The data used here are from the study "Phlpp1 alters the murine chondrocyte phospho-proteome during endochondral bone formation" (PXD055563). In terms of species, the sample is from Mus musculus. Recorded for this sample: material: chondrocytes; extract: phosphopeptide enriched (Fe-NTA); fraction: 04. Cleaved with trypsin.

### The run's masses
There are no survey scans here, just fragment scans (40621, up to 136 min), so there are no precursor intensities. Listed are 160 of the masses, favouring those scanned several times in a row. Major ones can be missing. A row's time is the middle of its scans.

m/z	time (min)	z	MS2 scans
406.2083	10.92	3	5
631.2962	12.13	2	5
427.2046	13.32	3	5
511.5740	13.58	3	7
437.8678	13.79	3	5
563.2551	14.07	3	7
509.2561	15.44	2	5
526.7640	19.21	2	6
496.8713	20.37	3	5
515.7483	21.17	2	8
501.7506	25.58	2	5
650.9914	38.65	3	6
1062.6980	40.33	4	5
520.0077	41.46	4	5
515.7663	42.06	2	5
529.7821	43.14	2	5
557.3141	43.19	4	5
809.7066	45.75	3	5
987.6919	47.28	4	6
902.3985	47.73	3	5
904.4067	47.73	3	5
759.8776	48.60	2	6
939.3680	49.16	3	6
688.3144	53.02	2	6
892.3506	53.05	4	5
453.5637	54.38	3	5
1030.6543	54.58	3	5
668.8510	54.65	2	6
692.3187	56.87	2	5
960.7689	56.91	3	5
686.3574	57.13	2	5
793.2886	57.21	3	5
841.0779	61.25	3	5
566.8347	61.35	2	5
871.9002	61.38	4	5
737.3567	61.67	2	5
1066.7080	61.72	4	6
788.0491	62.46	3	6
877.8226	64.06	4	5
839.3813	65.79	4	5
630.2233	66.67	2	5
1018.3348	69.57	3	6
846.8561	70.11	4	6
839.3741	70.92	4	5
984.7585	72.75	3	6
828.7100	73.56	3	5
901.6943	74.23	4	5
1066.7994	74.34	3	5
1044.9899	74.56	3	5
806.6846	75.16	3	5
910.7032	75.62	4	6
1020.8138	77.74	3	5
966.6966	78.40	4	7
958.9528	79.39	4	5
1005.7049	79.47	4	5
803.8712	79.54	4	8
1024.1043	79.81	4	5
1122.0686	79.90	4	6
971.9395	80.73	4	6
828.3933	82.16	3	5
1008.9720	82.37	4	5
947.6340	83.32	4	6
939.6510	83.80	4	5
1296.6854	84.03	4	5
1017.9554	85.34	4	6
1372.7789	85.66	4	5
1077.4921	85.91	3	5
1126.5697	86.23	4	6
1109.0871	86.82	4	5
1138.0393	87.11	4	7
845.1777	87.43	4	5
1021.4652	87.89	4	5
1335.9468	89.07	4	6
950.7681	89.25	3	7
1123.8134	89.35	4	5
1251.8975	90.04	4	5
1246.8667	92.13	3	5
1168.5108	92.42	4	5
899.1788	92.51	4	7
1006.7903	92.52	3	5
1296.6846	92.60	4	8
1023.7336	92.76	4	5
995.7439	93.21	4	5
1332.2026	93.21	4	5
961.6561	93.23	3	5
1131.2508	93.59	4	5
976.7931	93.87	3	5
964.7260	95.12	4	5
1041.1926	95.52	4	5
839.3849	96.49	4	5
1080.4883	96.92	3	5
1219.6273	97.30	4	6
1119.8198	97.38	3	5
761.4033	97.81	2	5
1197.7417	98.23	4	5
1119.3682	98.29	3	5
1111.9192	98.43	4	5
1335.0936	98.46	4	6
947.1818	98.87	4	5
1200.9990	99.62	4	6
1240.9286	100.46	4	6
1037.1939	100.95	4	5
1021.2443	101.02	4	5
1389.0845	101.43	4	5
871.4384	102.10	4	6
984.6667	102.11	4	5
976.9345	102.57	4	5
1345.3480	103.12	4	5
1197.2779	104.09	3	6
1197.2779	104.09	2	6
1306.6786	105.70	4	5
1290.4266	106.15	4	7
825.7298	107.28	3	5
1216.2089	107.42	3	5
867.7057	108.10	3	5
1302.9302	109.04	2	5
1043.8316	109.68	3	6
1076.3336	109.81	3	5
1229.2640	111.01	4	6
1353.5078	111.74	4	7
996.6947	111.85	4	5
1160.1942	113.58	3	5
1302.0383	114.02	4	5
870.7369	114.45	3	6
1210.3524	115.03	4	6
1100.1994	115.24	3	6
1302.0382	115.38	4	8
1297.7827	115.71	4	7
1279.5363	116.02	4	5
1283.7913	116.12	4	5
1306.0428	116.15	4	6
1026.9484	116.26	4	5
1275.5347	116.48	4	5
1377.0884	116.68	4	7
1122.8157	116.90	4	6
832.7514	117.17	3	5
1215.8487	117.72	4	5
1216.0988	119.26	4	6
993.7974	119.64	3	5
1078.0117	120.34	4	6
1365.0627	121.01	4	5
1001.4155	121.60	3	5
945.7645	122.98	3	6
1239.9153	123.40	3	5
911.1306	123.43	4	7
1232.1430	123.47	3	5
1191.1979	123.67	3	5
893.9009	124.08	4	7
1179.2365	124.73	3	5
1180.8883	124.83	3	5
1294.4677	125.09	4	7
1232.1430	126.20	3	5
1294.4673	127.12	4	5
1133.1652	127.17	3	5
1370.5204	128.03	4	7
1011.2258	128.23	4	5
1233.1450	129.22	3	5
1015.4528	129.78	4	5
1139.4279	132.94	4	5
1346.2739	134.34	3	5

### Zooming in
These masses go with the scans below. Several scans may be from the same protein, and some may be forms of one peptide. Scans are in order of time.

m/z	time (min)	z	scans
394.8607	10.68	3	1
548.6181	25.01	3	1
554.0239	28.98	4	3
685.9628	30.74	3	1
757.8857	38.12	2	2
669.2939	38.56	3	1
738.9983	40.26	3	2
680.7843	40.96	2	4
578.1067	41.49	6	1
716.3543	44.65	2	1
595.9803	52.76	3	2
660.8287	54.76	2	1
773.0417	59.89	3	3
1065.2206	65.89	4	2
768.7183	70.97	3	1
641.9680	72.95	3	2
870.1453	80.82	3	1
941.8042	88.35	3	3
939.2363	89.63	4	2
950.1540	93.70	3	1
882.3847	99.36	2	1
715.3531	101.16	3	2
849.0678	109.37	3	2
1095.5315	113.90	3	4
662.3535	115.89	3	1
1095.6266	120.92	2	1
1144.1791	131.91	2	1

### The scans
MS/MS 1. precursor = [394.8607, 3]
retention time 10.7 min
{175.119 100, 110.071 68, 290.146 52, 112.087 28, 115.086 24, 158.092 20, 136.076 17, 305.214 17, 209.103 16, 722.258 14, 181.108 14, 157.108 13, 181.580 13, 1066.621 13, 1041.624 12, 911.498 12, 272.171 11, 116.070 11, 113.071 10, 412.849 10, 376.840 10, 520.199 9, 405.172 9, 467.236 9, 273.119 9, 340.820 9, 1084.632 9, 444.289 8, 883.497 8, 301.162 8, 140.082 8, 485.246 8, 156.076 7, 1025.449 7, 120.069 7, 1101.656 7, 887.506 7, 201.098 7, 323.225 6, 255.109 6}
Ion assignments: R-17 immonium at 112.087; y(1)-18 at 157.108; y(1)-17 at 158.092; y(1) at 175.119; y(2)-17 at 273.119; y(2) at 290.146; intact tag at 305.214; y(3) at 405.172; y(4) at 520.199; y(6) at 722.258
Possible peptides: {"[TMTpro]-RSDDDDR": "99%"}
Protein: Nuclear cap-binding protein subunit 1 (Ncbp1, Q3UYV9)

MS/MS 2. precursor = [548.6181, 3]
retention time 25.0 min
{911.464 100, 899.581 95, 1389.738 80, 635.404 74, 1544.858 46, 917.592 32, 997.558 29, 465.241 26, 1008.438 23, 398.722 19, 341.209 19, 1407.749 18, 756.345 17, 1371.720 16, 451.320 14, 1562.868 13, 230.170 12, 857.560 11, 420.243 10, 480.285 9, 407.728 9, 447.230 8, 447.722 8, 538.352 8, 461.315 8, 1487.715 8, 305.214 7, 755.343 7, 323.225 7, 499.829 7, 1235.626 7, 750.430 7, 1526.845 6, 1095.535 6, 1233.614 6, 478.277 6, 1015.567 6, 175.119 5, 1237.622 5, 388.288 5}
Ion assignments: intact tag at 305.214; b(3)-98(2+) at 341.209; b(4)-98(2+) at 398.722; y(1) at 451.320; b(1) at 461.315; y(2) at 538.352; y(3) at 635.404; y(4) at 750.430; b(5)-98 at 911.464
Possible peptides: {"[TMTpro]-RHT[Phospho]DDPSK[TMTpro]": "99%"}
Protein: Pleckstrin homology domain-containing family G member 5 (Plekhg5, Q66T02)

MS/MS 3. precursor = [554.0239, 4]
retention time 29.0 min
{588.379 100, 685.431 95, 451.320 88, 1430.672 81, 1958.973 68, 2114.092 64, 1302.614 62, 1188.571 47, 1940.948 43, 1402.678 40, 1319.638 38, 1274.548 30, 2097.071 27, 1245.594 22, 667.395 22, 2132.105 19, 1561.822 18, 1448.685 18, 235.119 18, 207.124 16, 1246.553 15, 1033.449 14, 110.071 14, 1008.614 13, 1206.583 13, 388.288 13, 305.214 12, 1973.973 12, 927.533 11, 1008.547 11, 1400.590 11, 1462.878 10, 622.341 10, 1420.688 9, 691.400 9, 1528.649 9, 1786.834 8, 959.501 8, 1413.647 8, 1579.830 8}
Ion assignments: H immonium at 110.071; int PH-28 at 207.124; int PH at 235.119; intact tag at 305.214; y(1) at 451.320; y(2) at 588.379; b(3)-98 at 667.395; y(3) at 685.431; y(6) at 927.533; b(5)-98 at 959.501; b(7)-98 at 1188.571; b(8)-98 at 1245.594; b(9)-98 at 1302.614; b(9) at 1400.590; b(10)-98 at 1430.672; b(10) at 1528.649
Possible peptides: {"[TMTpro]-RHS[Phospho]YENDGGQPHK[TMTpro]": "99%"}
Protein: Nuclear cap-binding protein subunit 1 (Ncbp1, Q3UYV9)

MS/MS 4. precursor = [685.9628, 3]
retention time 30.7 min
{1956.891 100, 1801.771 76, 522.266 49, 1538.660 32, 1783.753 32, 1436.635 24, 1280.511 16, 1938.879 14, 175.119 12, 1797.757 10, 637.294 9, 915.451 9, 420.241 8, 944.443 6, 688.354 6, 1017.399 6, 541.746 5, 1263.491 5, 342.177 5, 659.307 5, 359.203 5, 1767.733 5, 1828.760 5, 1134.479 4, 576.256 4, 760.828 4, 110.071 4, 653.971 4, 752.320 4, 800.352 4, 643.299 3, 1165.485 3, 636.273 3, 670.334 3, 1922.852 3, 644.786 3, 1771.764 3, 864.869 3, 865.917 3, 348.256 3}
Ion assignments: H immonium at 110.071; y(1) at 175.119; y(3)-17 at 342.177; y(3) at 359.203; b(1) at 420.241; y(4) at 522.266; y(9)(2+) at 541.746; y(10)-98(2+) at 576.256; y(5) at 637.294; y(11)-98(2+) at 644.786; b(3) at 670.334; y(6) at 752.320; b(11)-98(2+) at 800.352; b(10)-98 at 1436.635; y(13)-98 at 1538.660
Possible peptides: {"[TMTpro]-DYSHS[Phospho]SSRDDYPSR": "95%"}
Protein: RNA binding motif protein, X-linked-like-1 (Rbmxl1, Q91VM5)

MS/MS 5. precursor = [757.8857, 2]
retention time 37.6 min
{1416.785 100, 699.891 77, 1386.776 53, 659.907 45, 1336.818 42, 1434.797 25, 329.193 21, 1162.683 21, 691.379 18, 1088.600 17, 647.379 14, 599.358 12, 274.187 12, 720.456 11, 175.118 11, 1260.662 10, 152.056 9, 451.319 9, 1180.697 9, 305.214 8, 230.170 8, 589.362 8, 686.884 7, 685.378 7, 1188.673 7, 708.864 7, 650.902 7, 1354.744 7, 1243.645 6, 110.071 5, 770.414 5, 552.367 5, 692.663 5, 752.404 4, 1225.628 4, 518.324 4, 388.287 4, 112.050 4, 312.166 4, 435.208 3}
Ion assignments: y(1) at 175.118; intact tag at 305.214; y(3)-17 at 312.166; y(3) at 329.193; b(3) at 647.379; y(8)-98 at 770.414; b(8)-98 at 1088.600
Possible peptides: {"[TMTpro]-RADALTSS[Phospho]PGR": "65%", "[TMTpro]-RADALTS[Phospho]SPGR": "15%", "[TMTpro]-RADALT[Phospho]SSPGR": "10%"}
Protein: DNA replication licensing factor MCM2 (Mcm2, P97310)

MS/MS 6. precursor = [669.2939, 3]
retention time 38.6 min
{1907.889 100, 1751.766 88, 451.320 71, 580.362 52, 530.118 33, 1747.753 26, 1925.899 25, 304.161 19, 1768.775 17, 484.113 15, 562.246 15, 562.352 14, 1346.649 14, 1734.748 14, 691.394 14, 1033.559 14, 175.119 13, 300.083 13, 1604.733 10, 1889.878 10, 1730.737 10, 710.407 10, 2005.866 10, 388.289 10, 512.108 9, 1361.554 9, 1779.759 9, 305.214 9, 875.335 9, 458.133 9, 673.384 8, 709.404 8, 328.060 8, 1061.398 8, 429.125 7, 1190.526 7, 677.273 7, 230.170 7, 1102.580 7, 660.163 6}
Ion assignments: y(1) at 175.119; y(2) at 304.161; intact tag at 305.214; y(4) at 562.246; b(4)-18 at 673.384; y(5) at 677.273; b(4) at 691.394; y(7)-98 at 875.335; b(7) at 1033.559; y(9)-98 at 1061.398; b(8)-98 at 1102.580; b(10)-98 at 1346.649; y(12)-98 at 1361.554; b(12)-98 at 1604.733; precursor at 2005.866
Possible peptides: {"[TMTpro]-LESGRADS[Phospho]EDEEER": "99%"}
Protein: Polycomb group RING finger protein 6 (Pcgf6, Q99NA9)

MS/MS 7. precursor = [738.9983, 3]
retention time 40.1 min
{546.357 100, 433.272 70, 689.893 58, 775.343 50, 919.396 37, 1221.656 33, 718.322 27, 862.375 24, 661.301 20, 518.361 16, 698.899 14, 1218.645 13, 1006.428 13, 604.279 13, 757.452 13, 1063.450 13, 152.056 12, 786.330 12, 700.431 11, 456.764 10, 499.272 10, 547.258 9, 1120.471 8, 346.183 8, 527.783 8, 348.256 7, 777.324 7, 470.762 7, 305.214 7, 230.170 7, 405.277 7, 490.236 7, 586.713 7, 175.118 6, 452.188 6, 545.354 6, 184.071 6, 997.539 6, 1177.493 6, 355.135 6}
Ion assignments: y(1) at 175.118; intact tag at 305.214; y(4) at 346.183; a(1) at 405.277; b(1) at 433.272; y(6) at 490.236; a(2) at 518.361; b(2) at 546.357; y(7) at 547.258; y(8) at 604.279; y(9) at 661.301; b(4) at 700.431; y(10) at 718.322; b(5) at 757.452; y(11) at 775.343; y(23)-98(2+) at 786.330; y(12) at 862.375; y(13) at 919.396; b(9)-98 at 997.539; y(14) at 1006.428; y(15) at 1063.450; y(16) at 1120.471; y(17) at 1177.493
Possible peptides: {"[TMTpro]-QIPGGGS[Phospho]GGGGSGSGGGGGGSGGGR": "99%"}
Protein: Signal recognition particle subunit SRP68 (Srp68, Q8BMA6)

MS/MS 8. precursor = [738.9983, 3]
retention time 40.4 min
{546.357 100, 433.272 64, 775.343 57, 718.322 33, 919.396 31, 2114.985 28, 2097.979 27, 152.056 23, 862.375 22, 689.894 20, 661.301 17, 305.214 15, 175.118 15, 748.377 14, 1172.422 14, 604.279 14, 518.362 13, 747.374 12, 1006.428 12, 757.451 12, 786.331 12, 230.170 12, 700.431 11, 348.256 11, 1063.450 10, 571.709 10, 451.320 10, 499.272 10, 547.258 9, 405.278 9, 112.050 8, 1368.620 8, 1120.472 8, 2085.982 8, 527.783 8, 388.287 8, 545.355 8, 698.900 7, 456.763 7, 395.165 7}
The same precursor as scan 7 and at about the same time. Recurring here: scan 7's y(9), y(10), y(11), y(12), y(13), y(14), y(15) and y(16).
Ion assignments: y(1) at 175.118; intact tag at 305.214; a(1) at 405.278; b(1) at 433.272; a(2) at 518.362; b(2) at 546.357; y(7) at 547.258; y(8) at 604.279; y(9) at 661.301; b(4) at 700.431; y(10) at 718.322; b(5) at 757.451; y(11) at 775.343; y(23)-98(2+) at 786.331; y(12) at 862.375; y(13) at 919.396; y(14) at 1006.428; y(15) at 1063.450; y(16) at 1120.472
Possible peptides: {"[TMTpro]-QIPGGGS[Phospho]GGGGSGSGGGGGGSGGGR": "99%"}
Protein: Signal recognition particle subunit SRP68 (Srp68, Q8BMA6)

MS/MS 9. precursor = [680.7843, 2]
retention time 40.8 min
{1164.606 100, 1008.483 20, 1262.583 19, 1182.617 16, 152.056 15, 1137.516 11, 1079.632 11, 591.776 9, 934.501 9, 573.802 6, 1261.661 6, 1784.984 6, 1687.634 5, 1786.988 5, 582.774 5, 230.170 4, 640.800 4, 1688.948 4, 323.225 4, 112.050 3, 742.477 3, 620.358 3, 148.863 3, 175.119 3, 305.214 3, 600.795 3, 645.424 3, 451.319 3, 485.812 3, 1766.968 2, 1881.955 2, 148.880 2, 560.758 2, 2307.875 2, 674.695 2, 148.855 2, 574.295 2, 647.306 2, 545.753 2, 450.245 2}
Ion assignments: y(1) at 175.119; intact tag at 305.214; y(3) at 450.245
Possible peptides: {"[TMTpro]-S[Phospho]QGSS[Phospho]QFR": "40%", "[TMTpro]-S[Phospho]QGS[Phospho]SQFR": "35%", "[TMTpro]-SQGS[Phospho]S[Phospho]QFR": "15%"}
Protein: Serine/threonine-protein phosphatase 2A 56 kDa regulatory subunit alpha isoform (Ppp2r5a, Q6PD03)

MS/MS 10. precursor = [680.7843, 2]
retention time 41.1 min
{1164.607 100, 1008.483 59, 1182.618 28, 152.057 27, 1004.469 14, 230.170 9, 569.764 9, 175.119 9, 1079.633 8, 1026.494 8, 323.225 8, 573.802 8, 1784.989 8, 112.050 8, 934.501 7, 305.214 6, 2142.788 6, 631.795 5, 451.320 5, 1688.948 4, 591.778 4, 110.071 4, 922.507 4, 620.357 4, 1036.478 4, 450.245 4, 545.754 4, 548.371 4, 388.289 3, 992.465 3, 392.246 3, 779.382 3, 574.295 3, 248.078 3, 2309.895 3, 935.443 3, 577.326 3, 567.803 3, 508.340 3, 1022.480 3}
Ion assignments: y(1) at 175.119; intact tag at 305.214; b(1) at 392.246; y(3) at 450.245; b(3) at 577.326; precursor-98(2+) at 631.795
Possible peptides: {"[TMTpro]-SQGS[Phospho]S[Phospho]QFR": "90%"}
Protein: Serine/threonine-protein phosphatase 2A 56 kDa regulatory subunit alpha isoform (Ppp2r5a, Q6PD03)

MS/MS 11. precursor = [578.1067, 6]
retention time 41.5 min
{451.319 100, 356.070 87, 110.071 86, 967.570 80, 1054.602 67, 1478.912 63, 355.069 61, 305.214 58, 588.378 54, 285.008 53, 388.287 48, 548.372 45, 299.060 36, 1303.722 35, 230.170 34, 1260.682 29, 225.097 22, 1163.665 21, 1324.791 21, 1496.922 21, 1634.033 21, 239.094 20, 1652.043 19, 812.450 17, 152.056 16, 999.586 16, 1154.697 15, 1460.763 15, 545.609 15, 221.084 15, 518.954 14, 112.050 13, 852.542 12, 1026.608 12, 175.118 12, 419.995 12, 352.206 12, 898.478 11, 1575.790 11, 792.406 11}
Ion assignments: H immonium at 110.071; intact tag at 305.214; y(3)(2+) at 352.206; y(1) at 451.319; y(2) at 588.378; int DEK[TMTpro]D at 792.406; b(2) at 852.542; b(3) at 967.570; a(4) at 1026.608; b(4) at 1054.602; b(6)-98 at 1260.682; b(8)-98 at 1460.763; b(9)-98 at 1575.790
Possible peptides: {"[TMTpro]-K[TMTpro]DDSHS[Phospho]AEDS[Phospho]EDEK[TMTpro]DDHK[TMTpro]": "98%"}
Protein: Nuclear ubiquitous casein and cyclin-dependent kinase substrate 1 (Nucks1, Q80XU3)

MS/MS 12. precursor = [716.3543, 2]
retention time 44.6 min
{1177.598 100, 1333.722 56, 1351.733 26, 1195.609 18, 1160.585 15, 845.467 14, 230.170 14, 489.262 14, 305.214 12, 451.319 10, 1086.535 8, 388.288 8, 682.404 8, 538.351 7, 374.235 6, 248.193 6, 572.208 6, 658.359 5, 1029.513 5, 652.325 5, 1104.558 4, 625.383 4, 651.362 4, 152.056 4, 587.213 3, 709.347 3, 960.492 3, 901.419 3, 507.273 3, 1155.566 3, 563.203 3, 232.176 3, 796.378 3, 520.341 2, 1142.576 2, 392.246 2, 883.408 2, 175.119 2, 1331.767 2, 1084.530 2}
Ion assignments: intact tag at 305.214; y(1) at 451.319; b(2)-98 at 489.262; y(2)-18 at 520.341; y(2) at 538.351; y(3) at 625.383; b(3)-98 at 652.325; y(4) at 682.404; b(4)-98 at 709.347; b(5)-98 at 796.378; y(5) at 845.467; b(6)-98 at 883.408; y(6) at 960.492
Possible peptides: {"[TMTpro]-S[Phospho]DYGSSK[TMTpro]": "99%"}
Protein: Nuclear ubiquitous casein and cyclin-dependent kinase substrate 1 (Nucks1, Q80XU3)

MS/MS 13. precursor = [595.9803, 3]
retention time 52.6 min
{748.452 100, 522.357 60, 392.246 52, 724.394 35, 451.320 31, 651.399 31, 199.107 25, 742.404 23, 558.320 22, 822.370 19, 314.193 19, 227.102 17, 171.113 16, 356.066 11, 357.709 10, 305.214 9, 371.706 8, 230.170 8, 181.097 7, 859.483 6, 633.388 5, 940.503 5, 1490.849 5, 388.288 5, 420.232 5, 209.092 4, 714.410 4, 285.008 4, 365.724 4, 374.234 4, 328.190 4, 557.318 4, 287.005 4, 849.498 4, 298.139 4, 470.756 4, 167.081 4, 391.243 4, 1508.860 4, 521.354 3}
Ion assignments: int PT-28 at 171.113; int PT-18 at 181.097; int PT at 199.107; int PE-18 at 209.092; int PE at 227.102; int PEA at 298.139; intact tag at 305.214; y(4)-18(2+) at 365.724; b(1) at 392.246; y(1) at 451.320; y(2) at 522.357; b(3)-98 at 558.320; y(3)-18 at 633.388; y(3) at 651.399; b(5)-98 at 742.404; y(4) at 748.452; b(5)-18 at 822.370; y(5) at 849.498; b(7)-98 at 940.503
Possible peptides: {"[TMTpro]-SPS[Phospho]PSPTPEAK[TMTpro]": "95%"}
Protein: SWI/SNF complex subunit SMARCC2 (Smarcc2, Q6PDG5)

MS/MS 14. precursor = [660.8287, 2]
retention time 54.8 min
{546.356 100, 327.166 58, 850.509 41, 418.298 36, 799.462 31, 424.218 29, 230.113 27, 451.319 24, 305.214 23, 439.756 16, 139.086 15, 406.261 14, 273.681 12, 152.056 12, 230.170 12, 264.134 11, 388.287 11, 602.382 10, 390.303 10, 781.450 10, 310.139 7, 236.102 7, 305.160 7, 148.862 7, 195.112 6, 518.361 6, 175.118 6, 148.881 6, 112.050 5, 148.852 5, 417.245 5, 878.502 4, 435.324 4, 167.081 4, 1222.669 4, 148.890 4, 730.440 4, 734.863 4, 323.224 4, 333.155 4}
Ion assignments: int PP at 195.112; y(2) at 230.113; intact tag at 305.214; y(3)-17 at 310.139; y(3) at 327.166; a(1) at 390.303; b(1) at 418.298; y(4) at 424.218; a(2) at 518.361; b(2) at 546.356; b(4) at 730.440; b(5)-98 at 799.462
Possible peptides: {"[TMTpro]-IQPSS[Phospho]PPPN": "99%"}
Protein: Serine/threonine-protein kinase SIK3 (Sik3, Q6P4S6)

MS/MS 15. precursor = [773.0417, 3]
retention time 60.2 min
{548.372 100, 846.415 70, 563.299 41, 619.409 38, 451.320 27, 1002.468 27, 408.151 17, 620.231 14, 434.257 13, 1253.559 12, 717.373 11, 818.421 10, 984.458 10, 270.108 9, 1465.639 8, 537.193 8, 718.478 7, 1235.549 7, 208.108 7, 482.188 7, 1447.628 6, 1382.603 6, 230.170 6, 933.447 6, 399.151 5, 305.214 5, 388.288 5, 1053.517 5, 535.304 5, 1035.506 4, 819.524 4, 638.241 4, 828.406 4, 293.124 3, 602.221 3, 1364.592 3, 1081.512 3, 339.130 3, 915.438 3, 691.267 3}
Ion assignments: int PGD at 270.108; intact tag at 305.214; int PGDE at 399.151; b(1) at 434.257; y(1) at 451.320; a(2) at 535.304; y(2) at 548.372; b(2) at 563.299; y(3) at 619.409; b(4) at 717.373; y(4) at 718.478; a(5) at 818.421; y(5) at 819.524; b(5)-18 at 828.406; b(5) at 846.415; b(6)-18 at 915.438; b(6) at 933.447; b(7)-98 at 1002.468
Possible peptides: {"[TMTpro]-EEPGESS[Phospho]PGDETVAPK[TMTpro]": "98%"}
Protein: Zinc fingers and homeoboxes protein 1 (Zhx1, P70121)

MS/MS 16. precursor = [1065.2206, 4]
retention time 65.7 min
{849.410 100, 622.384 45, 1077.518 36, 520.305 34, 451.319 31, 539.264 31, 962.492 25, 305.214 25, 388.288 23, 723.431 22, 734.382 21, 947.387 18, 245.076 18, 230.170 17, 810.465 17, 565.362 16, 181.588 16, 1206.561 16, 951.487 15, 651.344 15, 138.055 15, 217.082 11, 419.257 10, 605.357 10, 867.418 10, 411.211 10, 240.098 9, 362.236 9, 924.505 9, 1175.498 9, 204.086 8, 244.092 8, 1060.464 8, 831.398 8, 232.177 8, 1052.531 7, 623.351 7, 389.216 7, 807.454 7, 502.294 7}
Ion assignments: int ES at 217.082; int QD at 244.092; int DE at 245.076; intact tag at 305.214; b(1) at 362.236; b(2) at 419.257; y(1) at 451.319; b(3)-18 at 502.294; b(3) at 520.305; y(2) at 565.362; y(3)-17 at 605.357; y(3) at 622.384; a(4) at 623.351; b(4) at 651.344; y(4) at 723.431; b(5)-98 at 734.382; y(5) at 810.465; b(6)-98 at 849.410; y(6) at 924.505; b(6) at 947.387; y(12)(2+) at 951.487; b(7)-98 at 962.492; y(14)(2+) at 1052.531; b(7) at 1060.464; b(8)-98 at 1077.518; b(8) at 1175.498; b(9)-98 at 1206.561
Possible peptides: {"[TMTpro]-GGTMT[Phospho]DLDEQDDESM[Oxidation]ETTGK[TMTpro]DEDENSTGNK[TMTpro]": "98%"}
Protein: SWI/SNF complex subunit SMARCC2 (Smarcc2, Q6PDG5)

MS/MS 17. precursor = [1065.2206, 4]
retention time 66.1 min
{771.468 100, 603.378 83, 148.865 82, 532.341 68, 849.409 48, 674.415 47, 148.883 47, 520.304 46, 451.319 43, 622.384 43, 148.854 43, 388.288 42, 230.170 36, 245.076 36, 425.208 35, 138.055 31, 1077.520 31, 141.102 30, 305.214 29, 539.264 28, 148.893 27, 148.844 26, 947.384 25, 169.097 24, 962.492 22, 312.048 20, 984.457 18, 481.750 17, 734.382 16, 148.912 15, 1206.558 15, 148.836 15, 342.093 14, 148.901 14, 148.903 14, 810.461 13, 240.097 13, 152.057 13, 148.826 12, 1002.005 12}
Same precursor as scan 16 and at about the same time. Shared peaks include that scan's b(3), b(6), y(1), y(3) and y(5).
Ion assignments: intact tag at 305.214; y(1) at 451.319; b(3) at 520.304; y(3) at 622.384; b(5)-98 at 734.382; y(5) at 810.461; b(6)-98 at 849.409; b(6) at 947.384; b(7)-98 at 962.492; y(13)(2+) at 1002.005; b(8)-98 at 1077.520; b(9)-98 at 1206.558
Possible peptides: {"[TMTpro]-GGTMT[Phospho]DLDEQDDESM[Oxidation]ETTGK[TMTpro]DEDENSTGNK[TMTpro]": "90%"}
Protein: SWI/SNF complex subunit SMARCC2 (Smarcc2, Q6PDG5)

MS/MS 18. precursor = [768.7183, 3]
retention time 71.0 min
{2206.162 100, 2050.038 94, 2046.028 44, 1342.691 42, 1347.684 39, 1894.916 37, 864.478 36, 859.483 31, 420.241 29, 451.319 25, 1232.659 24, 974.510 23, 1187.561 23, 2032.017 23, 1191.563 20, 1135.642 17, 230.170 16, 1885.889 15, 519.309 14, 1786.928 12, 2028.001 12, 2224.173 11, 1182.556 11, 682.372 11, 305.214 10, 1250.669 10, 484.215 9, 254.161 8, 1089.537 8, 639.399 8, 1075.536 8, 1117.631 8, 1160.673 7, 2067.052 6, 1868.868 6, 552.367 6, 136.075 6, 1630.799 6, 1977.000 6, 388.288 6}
Ion assignments: Y immonium at 136.075; intact tag at 305.214; b(1) at 420.241; y(1) at 451.319; int PRDD at 484.215; b(2) at 519.309; y(2) at 552.367; y(3) at 639.399; b(3) at 682.372; y(5) at 859.483; b(5)-98 at 864.478; y(6) at 974.510; y(7) at 1089.537; b(7)-98 at 1117.631; b(8)-98 at 1232.659; y(9) at 1342.691; b(9)-98 at 1347.684; y(13)-98 at 1786.928
Possible peptides: {"[TMTpro]-DVYLS[Phospho]PRDDGYSTK[TMTpro]": "99%"}
Protein: RNA binding motif protein, X-linked-like-1 (Rbmxl1, Q91VM5) (or a close relative)

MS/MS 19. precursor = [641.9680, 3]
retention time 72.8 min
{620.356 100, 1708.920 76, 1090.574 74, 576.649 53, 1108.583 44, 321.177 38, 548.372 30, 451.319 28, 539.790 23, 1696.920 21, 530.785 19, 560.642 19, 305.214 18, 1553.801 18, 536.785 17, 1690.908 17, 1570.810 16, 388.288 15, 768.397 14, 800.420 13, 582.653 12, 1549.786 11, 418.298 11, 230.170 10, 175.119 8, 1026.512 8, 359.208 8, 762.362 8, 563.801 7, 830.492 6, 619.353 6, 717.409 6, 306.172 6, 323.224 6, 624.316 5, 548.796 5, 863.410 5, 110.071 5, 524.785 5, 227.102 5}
Ion assignments: y(1) at 175.119; intact tag at 305.214; y(6)-98(2+) at 321.177; b(1) at 418.298; b(3) at 620.356; b(4) at 717.409; b(5) at 830.492
Possible peptides: {"[TMTpro]-ISDPLTSS[Phospho]PGRS[Phospho]SR": "40%", "[TMTpro]-ISDPLTSS[Phospho]PGRSS[Phospho]R": "20%", "[TMTpro]-ISDPLTS[Phospho]SPGRS[Phospho]SR": "10%", "[TMTpro]-ISDPLTS[Phospho]SPGRSS[Phospho]R": "5%", "other": "25%"}
Protein: DNA replication licensing factor MCM2 (Mcm2, P97310), if the peptide is right

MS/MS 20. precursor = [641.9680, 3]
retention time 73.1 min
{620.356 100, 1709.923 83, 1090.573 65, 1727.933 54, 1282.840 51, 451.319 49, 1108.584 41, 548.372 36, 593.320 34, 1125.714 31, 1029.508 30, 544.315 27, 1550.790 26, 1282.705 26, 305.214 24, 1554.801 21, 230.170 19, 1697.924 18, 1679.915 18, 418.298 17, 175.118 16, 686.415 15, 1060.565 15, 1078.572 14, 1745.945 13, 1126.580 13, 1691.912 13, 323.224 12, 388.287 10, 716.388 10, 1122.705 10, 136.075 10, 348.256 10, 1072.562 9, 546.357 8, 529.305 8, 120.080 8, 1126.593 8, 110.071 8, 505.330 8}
Ion assignments: y(1) at 175.118; intact tag at 305.214; b(1) at 418.298; b(2) at 505.330; b(3) at 620.356
Possible peptides: {"[TMTpro]-ISDPLTSSPGRS[Phospho]S[Phospho]R": "15%", "[TMTpro]-ISDPLTSS[Phospho]PGRS[Phospho]SR": "15%", "[TMTpro]-ISDPLTSS[Phospho]PGRSS[Phospho]R": "10%", "[TMTpro]-ISDPLTS[Phospho]S[Phospho]PGRSSR": "10%", "other": "50%"}
Protein: DNA replication licensing factor MCM2 (Mcm2, P97310), if the peptide is right

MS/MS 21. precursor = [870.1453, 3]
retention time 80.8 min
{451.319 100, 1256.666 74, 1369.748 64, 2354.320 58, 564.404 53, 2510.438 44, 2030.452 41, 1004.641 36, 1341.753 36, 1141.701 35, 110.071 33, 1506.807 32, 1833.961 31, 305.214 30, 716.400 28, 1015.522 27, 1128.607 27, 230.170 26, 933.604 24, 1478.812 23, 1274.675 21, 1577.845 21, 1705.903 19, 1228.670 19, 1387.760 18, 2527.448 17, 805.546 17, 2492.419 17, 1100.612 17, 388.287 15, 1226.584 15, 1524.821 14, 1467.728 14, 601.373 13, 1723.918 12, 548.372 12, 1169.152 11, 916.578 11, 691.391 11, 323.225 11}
Ion assignments: H immonium at 110.071; intact tag at 305.214; y(1) at 451.319; y(2) at 564.404; b(3)-98 at 601.373; b(4)-98 at 716.400; y(4) at 805.546; y(5)-17 at 916.578; y(5) at 933.604; y(6) at 1004.641; b(8)-98 at 1015.522; b(9)-98 at 1128.607; y(7) at 1141.701; b(9) at 1226.584; b(10)-98 at 1256.666; b(11)-98 at 1369.748; b(11) at 1467.728; b(12)-98 at 1506.807; b(13)-98 at 1577.845; b(14)-98 at 1705.903; b(15)-98 at 1833.961
Possible peptides: {"[TMTpro]-RAS[Phospho]DGGANIQLHAQQLLK[TMTpro]": "99%"}
Protein: Serine/threonine-protein kinase SIK3 (Sik3, Q6P4S6)

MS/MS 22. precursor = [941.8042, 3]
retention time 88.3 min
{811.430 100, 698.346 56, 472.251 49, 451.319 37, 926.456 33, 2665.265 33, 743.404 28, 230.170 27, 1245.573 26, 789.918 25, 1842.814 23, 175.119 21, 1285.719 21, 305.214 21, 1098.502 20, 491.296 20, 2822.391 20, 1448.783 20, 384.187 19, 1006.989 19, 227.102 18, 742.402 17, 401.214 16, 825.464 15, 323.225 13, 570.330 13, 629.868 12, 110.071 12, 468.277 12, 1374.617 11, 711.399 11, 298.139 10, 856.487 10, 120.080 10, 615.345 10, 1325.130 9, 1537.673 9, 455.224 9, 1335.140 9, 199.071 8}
Ion assignments: F immonium at 120.080; y(1) at 175.119; int PE at 227.102; int PEA at 298.139; intact tag at 305.214; y(3)-17 at 384.187; y(3) at 401.214; y(4)-17 at 455.224; y(4) at 472.251; b(3)(2+) at 491.296; b(5)(2+) at 570.330; y(6) at 698.346; b(8)(2+) at 789.918; y(7) at 811.430; y(8) at 926.456; b(12)(2+) at 1006.989; y(10) at 1098.502; y(11) at 1245.573; y(12) at 1374.617; y(13) at 1537.673; y(16) at 1842.814
Possible peptides: {"[TMTpro]-K[TMTpro]EDGTFYEFGDDIPEAPER": "99%"}
Protein: Asparagine--tRNA ligase, cytoplasmic (Nars1, Q8BP47)

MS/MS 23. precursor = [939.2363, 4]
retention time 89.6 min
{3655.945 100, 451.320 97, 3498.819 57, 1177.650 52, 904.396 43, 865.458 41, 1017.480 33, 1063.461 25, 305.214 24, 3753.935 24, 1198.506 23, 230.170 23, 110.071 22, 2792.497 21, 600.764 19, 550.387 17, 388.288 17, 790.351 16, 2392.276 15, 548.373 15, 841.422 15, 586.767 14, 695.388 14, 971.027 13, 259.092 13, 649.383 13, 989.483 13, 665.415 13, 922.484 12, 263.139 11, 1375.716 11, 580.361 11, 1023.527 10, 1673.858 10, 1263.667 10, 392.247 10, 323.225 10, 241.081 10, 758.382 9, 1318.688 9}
Ion assignments: intact tag at 305.214; b(1) at 392.247; y(1) at 451.320; b(4) at 649.383; y(3) at 695.388; y(24)(4+) at 841.422; y(7) at 1177.650; y(16)(2+) at 1263.667; y(9)-18 at 1375.716; b(17)-98 at 2392.276; y(19)-17 at 2792.497; precursor at 3753.935
Possible peptides: {"[TMTpro]-SSGLT[Phospho]N[Deamidated]GILDEK[TMTpro]DIVEESPRQTEDK[TMTpro]": "80%", "other": "20%"}
Protein: Guanine nucleotide-binding protein-like 3 (Gnl3, Q8CI11), if the peptide is right

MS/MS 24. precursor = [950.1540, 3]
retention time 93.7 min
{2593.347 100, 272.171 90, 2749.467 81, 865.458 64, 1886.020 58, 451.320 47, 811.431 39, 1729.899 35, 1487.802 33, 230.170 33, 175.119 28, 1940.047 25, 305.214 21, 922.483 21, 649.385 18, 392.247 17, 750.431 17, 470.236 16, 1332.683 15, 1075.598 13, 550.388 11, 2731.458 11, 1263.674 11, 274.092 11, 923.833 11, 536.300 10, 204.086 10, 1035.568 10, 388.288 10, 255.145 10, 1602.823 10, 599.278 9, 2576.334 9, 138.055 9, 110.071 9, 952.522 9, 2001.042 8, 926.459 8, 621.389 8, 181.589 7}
Ion assignments: y(1) at 175.119; y(2)-17 at 255.145; y(2) at 272.171; intact tag at 305.214; b(1) at 392.247; y(4)-98 at 470.236; b(3) at 536.300; y(5)-98 at 599.278; a(4) at 621.389; b(4) at 649.385; b(5) at 750.431; y(7)-98 at 811.431; y(8)-98 at 926.459; y(10)-98 at 1487.802; y(11)-98 at 1602.823; y(14)-98 at 1886.020
Possible peptides: {"[TMTpro]-SSGLTNGILDEK[TMTpro]DIVEES[Phospho]PR as its M+1 isotope": "85%", "other": "15%"}
Protein: Guanine nucleotide-binding protein-like 3 (Gnl3, Q8CI11)

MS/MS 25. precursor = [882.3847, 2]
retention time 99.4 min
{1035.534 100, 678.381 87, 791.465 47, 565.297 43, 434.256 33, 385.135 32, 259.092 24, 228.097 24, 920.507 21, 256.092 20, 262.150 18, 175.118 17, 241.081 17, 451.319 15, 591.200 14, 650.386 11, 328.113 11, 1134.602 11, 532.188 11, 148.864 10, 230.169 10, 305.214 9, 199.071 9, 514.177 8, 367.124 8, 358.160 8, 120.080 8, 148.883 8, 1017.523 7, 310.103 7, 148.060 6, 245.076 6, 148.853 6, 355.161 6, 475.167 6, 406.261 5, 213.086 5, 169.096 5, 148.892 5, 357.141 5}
Ion assignments: y(1) at 148.060; int ED at 245.076; y(2)-18 at 259.092; intact tag at 305.214; int LED at 358.160; a(1) at 406.261; b(1) at 434.256; y(4)-98 at 475.167; y(5)-98 at 532.188; b(2) at 565.297; a(3) at 650.386; b(3) at 678.381; b(4) at 791.465; b(5) at 920.507; b(6)-18 at 1017.523; b(6) at 1035.534; b(7) at 1134.602
Possible peptides: {"[TMTpro]-EMLLEDVGS[Phospho]EEE": "99%"}
Protein: Nuclear ubiquitous casein and cyclin-dependent kinase substrate 1 (Nucks1, Q80XU3)

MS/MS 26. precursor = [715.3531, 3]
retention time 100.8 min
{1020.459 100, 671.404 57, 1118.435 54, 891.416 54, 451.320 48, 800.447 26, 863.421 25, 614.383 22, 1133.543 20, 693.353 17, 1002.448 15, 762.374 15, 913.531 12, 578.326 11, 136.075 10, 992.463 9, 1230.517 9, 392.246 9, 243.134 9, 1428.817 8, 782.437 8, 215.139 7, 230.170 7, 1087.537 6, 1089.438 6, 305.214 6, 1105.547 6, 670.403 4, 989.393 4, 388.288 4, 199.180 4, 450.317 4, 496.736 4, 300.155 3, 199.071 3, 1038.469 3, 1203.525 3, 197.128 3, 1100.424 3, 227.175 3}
Ion assignments: Y immonium at 136.075; int IL-28 at 199.180; int EI-28 at 215.139; int IL at 227.175; int EI at 243.134; int LEG at 300.155; intact tag at 305.214; b(1) at 392.246; y(1) at 451.320; b(2) at 578.326; y(2) at 614.383; y(3) at 671.404; b(3) at 693.353; b(4)-98 at 762.374; y(4)-18 at 782.437; y(4) at 800.447; b(5)-98 at 891.416; y(5) at 913.531; b(5) at 989.393; b(6)-98 at 1020.459; b(6)-18 at 1100.424; b(6) at 1118.435; b(7)-98 at 1133.543
Possible peptides: {"[TMTpro]-SWDS[Phospho]EEILEGYK[TMTpro]": "99%"}
Protein: Asparagine--tRNA ligase, cytoplasmic (Nars1, Q8BP47)

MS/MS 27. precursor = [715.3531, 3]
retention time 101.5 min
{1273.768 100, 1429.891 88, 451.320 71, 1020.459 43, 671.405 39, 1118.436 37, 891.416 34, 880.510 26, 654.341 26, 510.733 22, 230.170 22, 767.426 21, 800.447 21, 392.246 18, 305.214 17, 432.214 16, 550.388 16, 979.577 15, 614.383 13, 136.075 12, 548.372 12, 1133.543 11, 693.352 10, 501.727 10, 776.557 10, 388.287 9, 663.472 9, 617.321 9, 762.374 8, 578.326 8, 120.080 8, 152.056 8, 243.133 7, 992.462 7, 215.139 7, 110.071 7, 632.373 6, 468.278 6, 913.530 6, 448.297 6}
Same precursor as scan 26. Shared peaks include that scan's b(2), b(3), b(6), y(1), y(2), y(3), y(4) and y(5).
Ion assignments: Y immonium at 136.075; int EI-28 at 215.139; int EI at 243.133; intact tag at 305.214; b(1) at 392.246; y(1) at 451.320; b(2) at 578.326; y(2) at 614.383; y(3) at 671.405; b(3) at 693.352; b(4)-98 at 762.374; y(4) at 800.447; b(5)-98 at 891.416; y(5) at 913.530; b(6)-98 at 1020.459; b(6) at 1118.436; b(7)-98 at 1133.543
Possible peptides: {"[TMTpro]-SWDS[Phospho]EEILEGYK[TMTpro]": "99%"}
Protein: Asparagine--tRNA ligase, cytoplasmic (Nars1, Q8BP47)
Likely also present: [TMTpro]-SFDLLVK[TMTpro] [z=2] - y(2) at 550.388; b(3) at 654.341; y(3) at 663.472; b(4) at 767.426; y(4) at 776.557; b(5) at 880.510; b(6) at 979.577

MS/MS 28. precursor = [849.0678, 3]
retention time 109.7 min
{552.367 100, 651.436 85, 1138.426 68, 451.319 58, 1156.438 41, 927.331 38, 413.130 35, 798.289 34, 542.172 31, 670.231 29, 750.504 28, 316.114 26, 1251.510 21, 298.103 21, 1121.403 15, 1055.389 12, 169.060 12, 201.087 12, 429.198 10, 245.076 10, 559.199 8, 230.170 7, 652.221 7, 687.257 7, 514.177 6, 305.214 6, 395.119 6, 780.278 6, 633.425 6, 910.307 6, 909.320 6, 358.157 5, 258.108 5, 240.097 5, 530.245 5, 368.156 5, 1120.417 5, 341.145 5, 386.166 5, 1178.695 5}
Ion assignments: b(2)-98 at 169.060; int AE at 201.087; int EQ-18 at 240.097; int ED at 245.076; int EQ at 258.108; b(3)-98 at 298.103; intact tag at 305.214; int AED at 316.114; int EQQ-18 at 368.156; int EQQ at 386.166; b(4)-98 at 413.130; int IAED at 429.198; y(1) at 451.319; b(5)-98 at 542.172; y(2) at 552.367; y(3)-18 at 633.425; y(3) at 651.436; b(6)-98 at 670.231; y(4) at 750.504; b(7)-98 at 798.289; b(8)-98 at 927.331; b(9)-98 at 1055.389; b(10)-98 at 1156.438; y(8) at 1178.695
Possible peptides: {"[Acetyl]-S[Phospho]GEDEQQEQTIAEDLVVTK[TMTpro]": "99%"}
Protein: Proliferation-associated protein 2G4 (Pa2g4, P50580)

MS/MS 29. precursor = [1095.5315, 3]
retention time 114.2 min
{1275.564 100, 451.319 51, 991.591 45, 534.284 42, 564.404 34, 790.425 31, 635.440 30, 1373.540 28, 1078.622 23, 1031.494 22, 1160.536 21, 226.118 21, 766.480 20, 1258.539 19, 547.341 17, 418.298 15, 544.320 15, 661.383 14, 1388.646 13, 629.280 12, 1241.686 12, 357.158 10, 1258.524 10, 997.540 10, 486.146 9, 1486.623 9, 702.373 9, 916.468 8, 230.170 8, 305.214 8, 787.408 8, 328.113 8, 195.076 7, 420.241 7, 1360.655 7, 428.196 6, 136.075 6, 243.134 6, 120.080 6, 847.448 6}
Ion assignments: Y immonium at 136.075; int PQ at 226.118; int IE at 243.134; intact tag at 305.214; int PQM at 357.158; b(1) at 418.298; int PQMA at 428.196; y(1) at 451.319; b(2) at 547.341; y(2) at 564.404; y(3) at 635.440; b(3) at 661.383; y(4) at 766.480; b(4) at 790.425; b(5) at 847.448; b(6)-98 at 916.468; y(6) at 991.591; b(7)-98 at 1031.494; y(7) at 1078.622; b(8)-98 at 1160.536; y(8) at 1241.686; b(8) at 1258.524; b(9)-98 at 1275.564; b(9) at 1373.540; b(10)-98 at 1388.646; b(10) at 1486.623
Possible peptides: {"[TMTpro]-LENEGS[Phospho]DEDIETDVLYSPQMALK[TMTpro]": "99%"}
Protein: Protein O-GlcNAcase (Oga, Q9EQQ9)

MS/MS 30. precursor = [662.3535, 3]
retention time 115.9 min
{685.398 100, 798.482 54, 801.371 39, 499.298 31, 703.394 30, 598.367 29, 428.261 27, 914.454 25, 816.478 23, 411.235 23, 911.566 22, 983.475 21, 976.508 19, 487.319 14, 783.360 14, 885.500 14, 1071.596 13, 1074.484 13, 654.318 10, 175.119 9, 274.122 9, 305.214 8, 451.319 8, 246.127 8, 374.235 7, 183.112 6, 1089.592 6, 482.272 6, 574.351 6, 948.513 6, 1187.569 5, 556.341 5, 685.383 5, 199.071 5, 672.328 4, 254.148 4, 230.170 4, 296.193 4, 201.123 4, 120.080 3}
Ion assignments: y(1) at 175.119; int LS-18 at 183.112; int LS at 201.123; int LC[Carbamidomethyl]-28 at 246.127; int PGV at 254.148; int LC[Carbamidomethyl] at 274.122; intact tag at 305.214; y(4)-17 at 411.235; y(4) at 428.261; y(5)-17 at 482.272; b(2)-98 at 487.319; y(5) at 499.298; b(3)-98 at 574.351; y(6) at 598.367; b(3)-18 at 654.318; b(3) at 672.328; y(7) at 685.398; b(4)-98 at 703.394; b(4)-18 at 783.360; y(8) at 798.482; b(4) at 801.371; b(5)-98 at 816.478; y(9) at 911.566; b(5) at 914.454; b(6)-98 at 976.508; y(10) at 1071.596; b(6) at 1074.484; b(7)-98 at 1089.592; b(7) at 1187.569
Possible peptides: {"[TMTpro]-S[Phospho]LSELC[Carbamidomethyl]LISVAPGVR": "99%"}
Protein: Pleckstrin homology domain-containing family G member 5 (Plekhg5, Q66T02)

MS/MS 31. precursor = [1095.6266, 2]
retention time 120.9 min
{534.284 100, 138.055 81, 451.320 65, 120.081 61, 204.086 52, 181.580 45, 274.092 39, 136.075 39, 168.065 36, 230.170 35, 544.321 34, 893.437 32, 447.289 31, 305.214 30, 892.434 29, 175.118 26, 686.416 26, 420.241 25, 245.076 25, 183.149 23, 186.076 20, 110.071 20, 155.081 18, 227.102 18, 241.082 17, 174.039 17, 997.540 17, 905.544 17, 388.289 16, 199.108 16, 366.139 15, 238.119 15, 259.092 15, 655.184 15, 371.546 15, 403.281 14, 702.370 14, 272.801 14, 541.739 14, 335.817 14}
Ion assignments: none
Possible peptides: none found

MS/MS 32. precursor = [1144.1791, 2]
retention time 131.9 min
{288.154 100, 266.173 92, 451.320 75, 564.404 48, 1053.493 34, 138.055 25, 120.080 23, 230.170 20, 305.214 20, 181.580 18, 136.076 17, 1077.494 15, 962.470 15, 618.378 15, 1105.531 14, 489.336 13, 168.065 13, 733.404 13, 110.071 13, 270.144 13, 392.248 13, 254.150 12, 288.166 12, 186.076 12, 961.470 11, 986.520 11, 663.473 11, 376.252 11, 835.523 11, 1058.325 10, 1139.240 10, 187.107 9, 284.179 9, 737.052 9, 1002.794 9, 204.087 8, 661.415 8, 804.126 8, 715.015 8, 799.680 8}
Ion assignments: none
Possible peptides: unidentified

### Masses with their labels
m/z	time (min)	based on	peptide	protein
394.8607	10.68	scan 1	[TMTpro]-RSDDDDR	Ncbp1
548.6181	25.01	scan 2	[TMTpro]-RHT[Phospho]DDPSK[TMTpro]	Plekhg5
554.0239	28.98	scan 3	[TMTpro]-RHS[Phospho]YENDGGQPHK[TMTpro]	Ncbp1
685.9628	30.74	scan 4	[TMTpro]-DYSHS[Phospho]SSRDDYPSR	Rbmxl1
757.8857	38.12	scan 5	[TMTpro]-RADALTSS[Phospho]PGR (site uncertain)	Mcm2
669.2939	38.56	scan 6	[TMTpro]-LESGRADS[Phospho]EDEEER	Pcgf6
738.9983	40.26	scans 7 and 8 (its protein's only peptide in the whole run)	[TMTpro]-QIPGGGS[Phospho]GGGGSGSGGGGGGSGGGR	Srp68 (rests on one peptide)
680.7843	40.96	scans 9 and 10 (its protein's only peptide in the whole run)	[TMTpro]-SQGS[Phospho]S[Phospho]QFR	Ppp2r5a (rests on one peptide)
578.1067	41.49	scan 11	[TMTpro]-K[TMTpro]DDSHS[Phospho]AEDS[Phospho]EDEK[TMTpro]DDHK[TMTpro]	Nucks1
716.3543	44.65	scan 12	[TMTpro]-S[Phospho]DYGSSK[TMTpro]	Nucks1
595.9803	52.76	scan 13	[TMTpro]-SPS[Phospho]PSPTPEAK[TMTpro]	Smarcc2
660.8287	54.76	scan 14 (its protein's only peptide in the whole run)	[TMTpro]-IQPSS[Phospho]PPPN	Sik3 (rests on one peptide)
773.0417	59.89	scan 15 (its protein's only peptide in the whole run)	[TMTpro]-EEPGESS[Phospho]PGDETVAPK[TMTpro]	Zhx1 (rests on one peptide)
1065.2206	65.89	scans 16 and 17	[TMTpro]-GGTMT[Phospho]DLDEQDDESM[Oxidation]ETTGK[TMTpro]DEDENSTGNK[TMTpro]	Smarcc2
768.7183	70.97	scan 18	[TMTpro]-DVYLS[Phospho]PRDDGYSTK[TMTpro]	Rbmxl1 (or a close relative)
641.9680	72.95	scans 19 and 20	[TMTpro]-ISDPLTSS[Phospho]PGRS[Phospho]SR (only a guess)	Mcm2, if the peptide is right
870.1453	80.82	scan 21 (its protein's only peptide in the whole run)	[TMTpro]-RAS[Phospho]DGGANIQLHAQQLLK[TMTpro]	Sik3 (rests on one peptide)
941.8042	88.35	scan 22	[TMTpro]-K[TMTpro]EDGTFYEFGDDIPEAPER	Nars1
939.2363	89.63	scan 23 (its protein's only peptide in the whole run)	[TMTpro]-SSGLT[Phospho]N[Deamidated]GILDEK[TMTpro]DIVEESPRQTEDK[TMTpro] (uncertain)	Gnl3, if the peptide is right (rests on one peptide)
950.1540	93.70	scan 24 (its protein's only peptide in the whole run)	[TMTpro]-SSGLTNGILDEK[TMTpro]DIVEES[Phospho]PR as its M+1 isotope	Gnl3 (rests on one peptide)
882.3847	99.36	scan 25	[TMTpro]-EMLLEDVGS[Phospho]EEE	Nucks1
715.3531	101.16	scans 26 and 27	[TMTpro]-SWDS[Phospho]EEILEGYK[TMTpro]	Nars1
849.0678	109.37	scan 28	[Acetyl]-S[Phospho]GEDEQQEQTIAEDLVVTK[TMTpro]	Pa2g4
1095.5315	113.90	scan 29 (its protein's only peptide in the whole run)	[TMTpro]-LENEGS[Phospho]DEDIETDVLYSPQMALK[TMTpro]	Oga (rests on one peptide)
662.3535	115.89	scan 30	[TMTpro]-S[Phospho]LSELC[Carbamidomethyl]LISVAPGVR	Plekhg5
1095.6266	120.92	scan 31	unknown	-
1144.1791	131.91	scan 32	unknown	-

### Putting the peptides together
- Scans 1 and 3: 2 peptides of Nuclear cap-binding protein subunit 1 (Ncbp1, Q3UYV9). These scans cover residues 5-17 and 673-679 of its 790 residues.
- Scans 2 and 30: 2 peptides of Pleckstrin homology domain-containing family G member 5 (Plekhg5, Q66T02). These scans cover residues 135-142 and 962-976 of its 1073 residues.
- Scans 4 and 18: 2 peptides of RNA binding motif protein, X-linked-like-1 (Rbmxl1, Q91VM5). These scans cover residues 201-214 and 242-255 of its 388 residues. 1 of the peptides could also come from a close relative.
- Scans 11, 12 and 25: 3 peptides of Nuclear ubiquitous casein and cyclin-dependent kinase substrate 1 (Nucks1, Q80XU3). These scans cover residues 70-87, 105-116 and 144-150 of its 234 residues.
- Scans 13, 16 and 17: 2 peptides of SWI/SNF complex subunit SMARCC2 (Smarcc2, Q6PDG5). These scans cover residues 302-312 and 374-403 of its 1213 residues.
- Scans 14 and 21: 2 peptides of Serine/threonine-protein kinase SIK3 (Sik3, Q6P4S6). These scans cover residues 549-566 and 775-783 of its 1369 residues.
- Scans 22, 26 and 27: 2 peptides of Asparagine--tRNA ligase, cytoplasmic (Nars1, Q8BP47). These scans cover residues 418-436 and 490-501 of its 559 residues.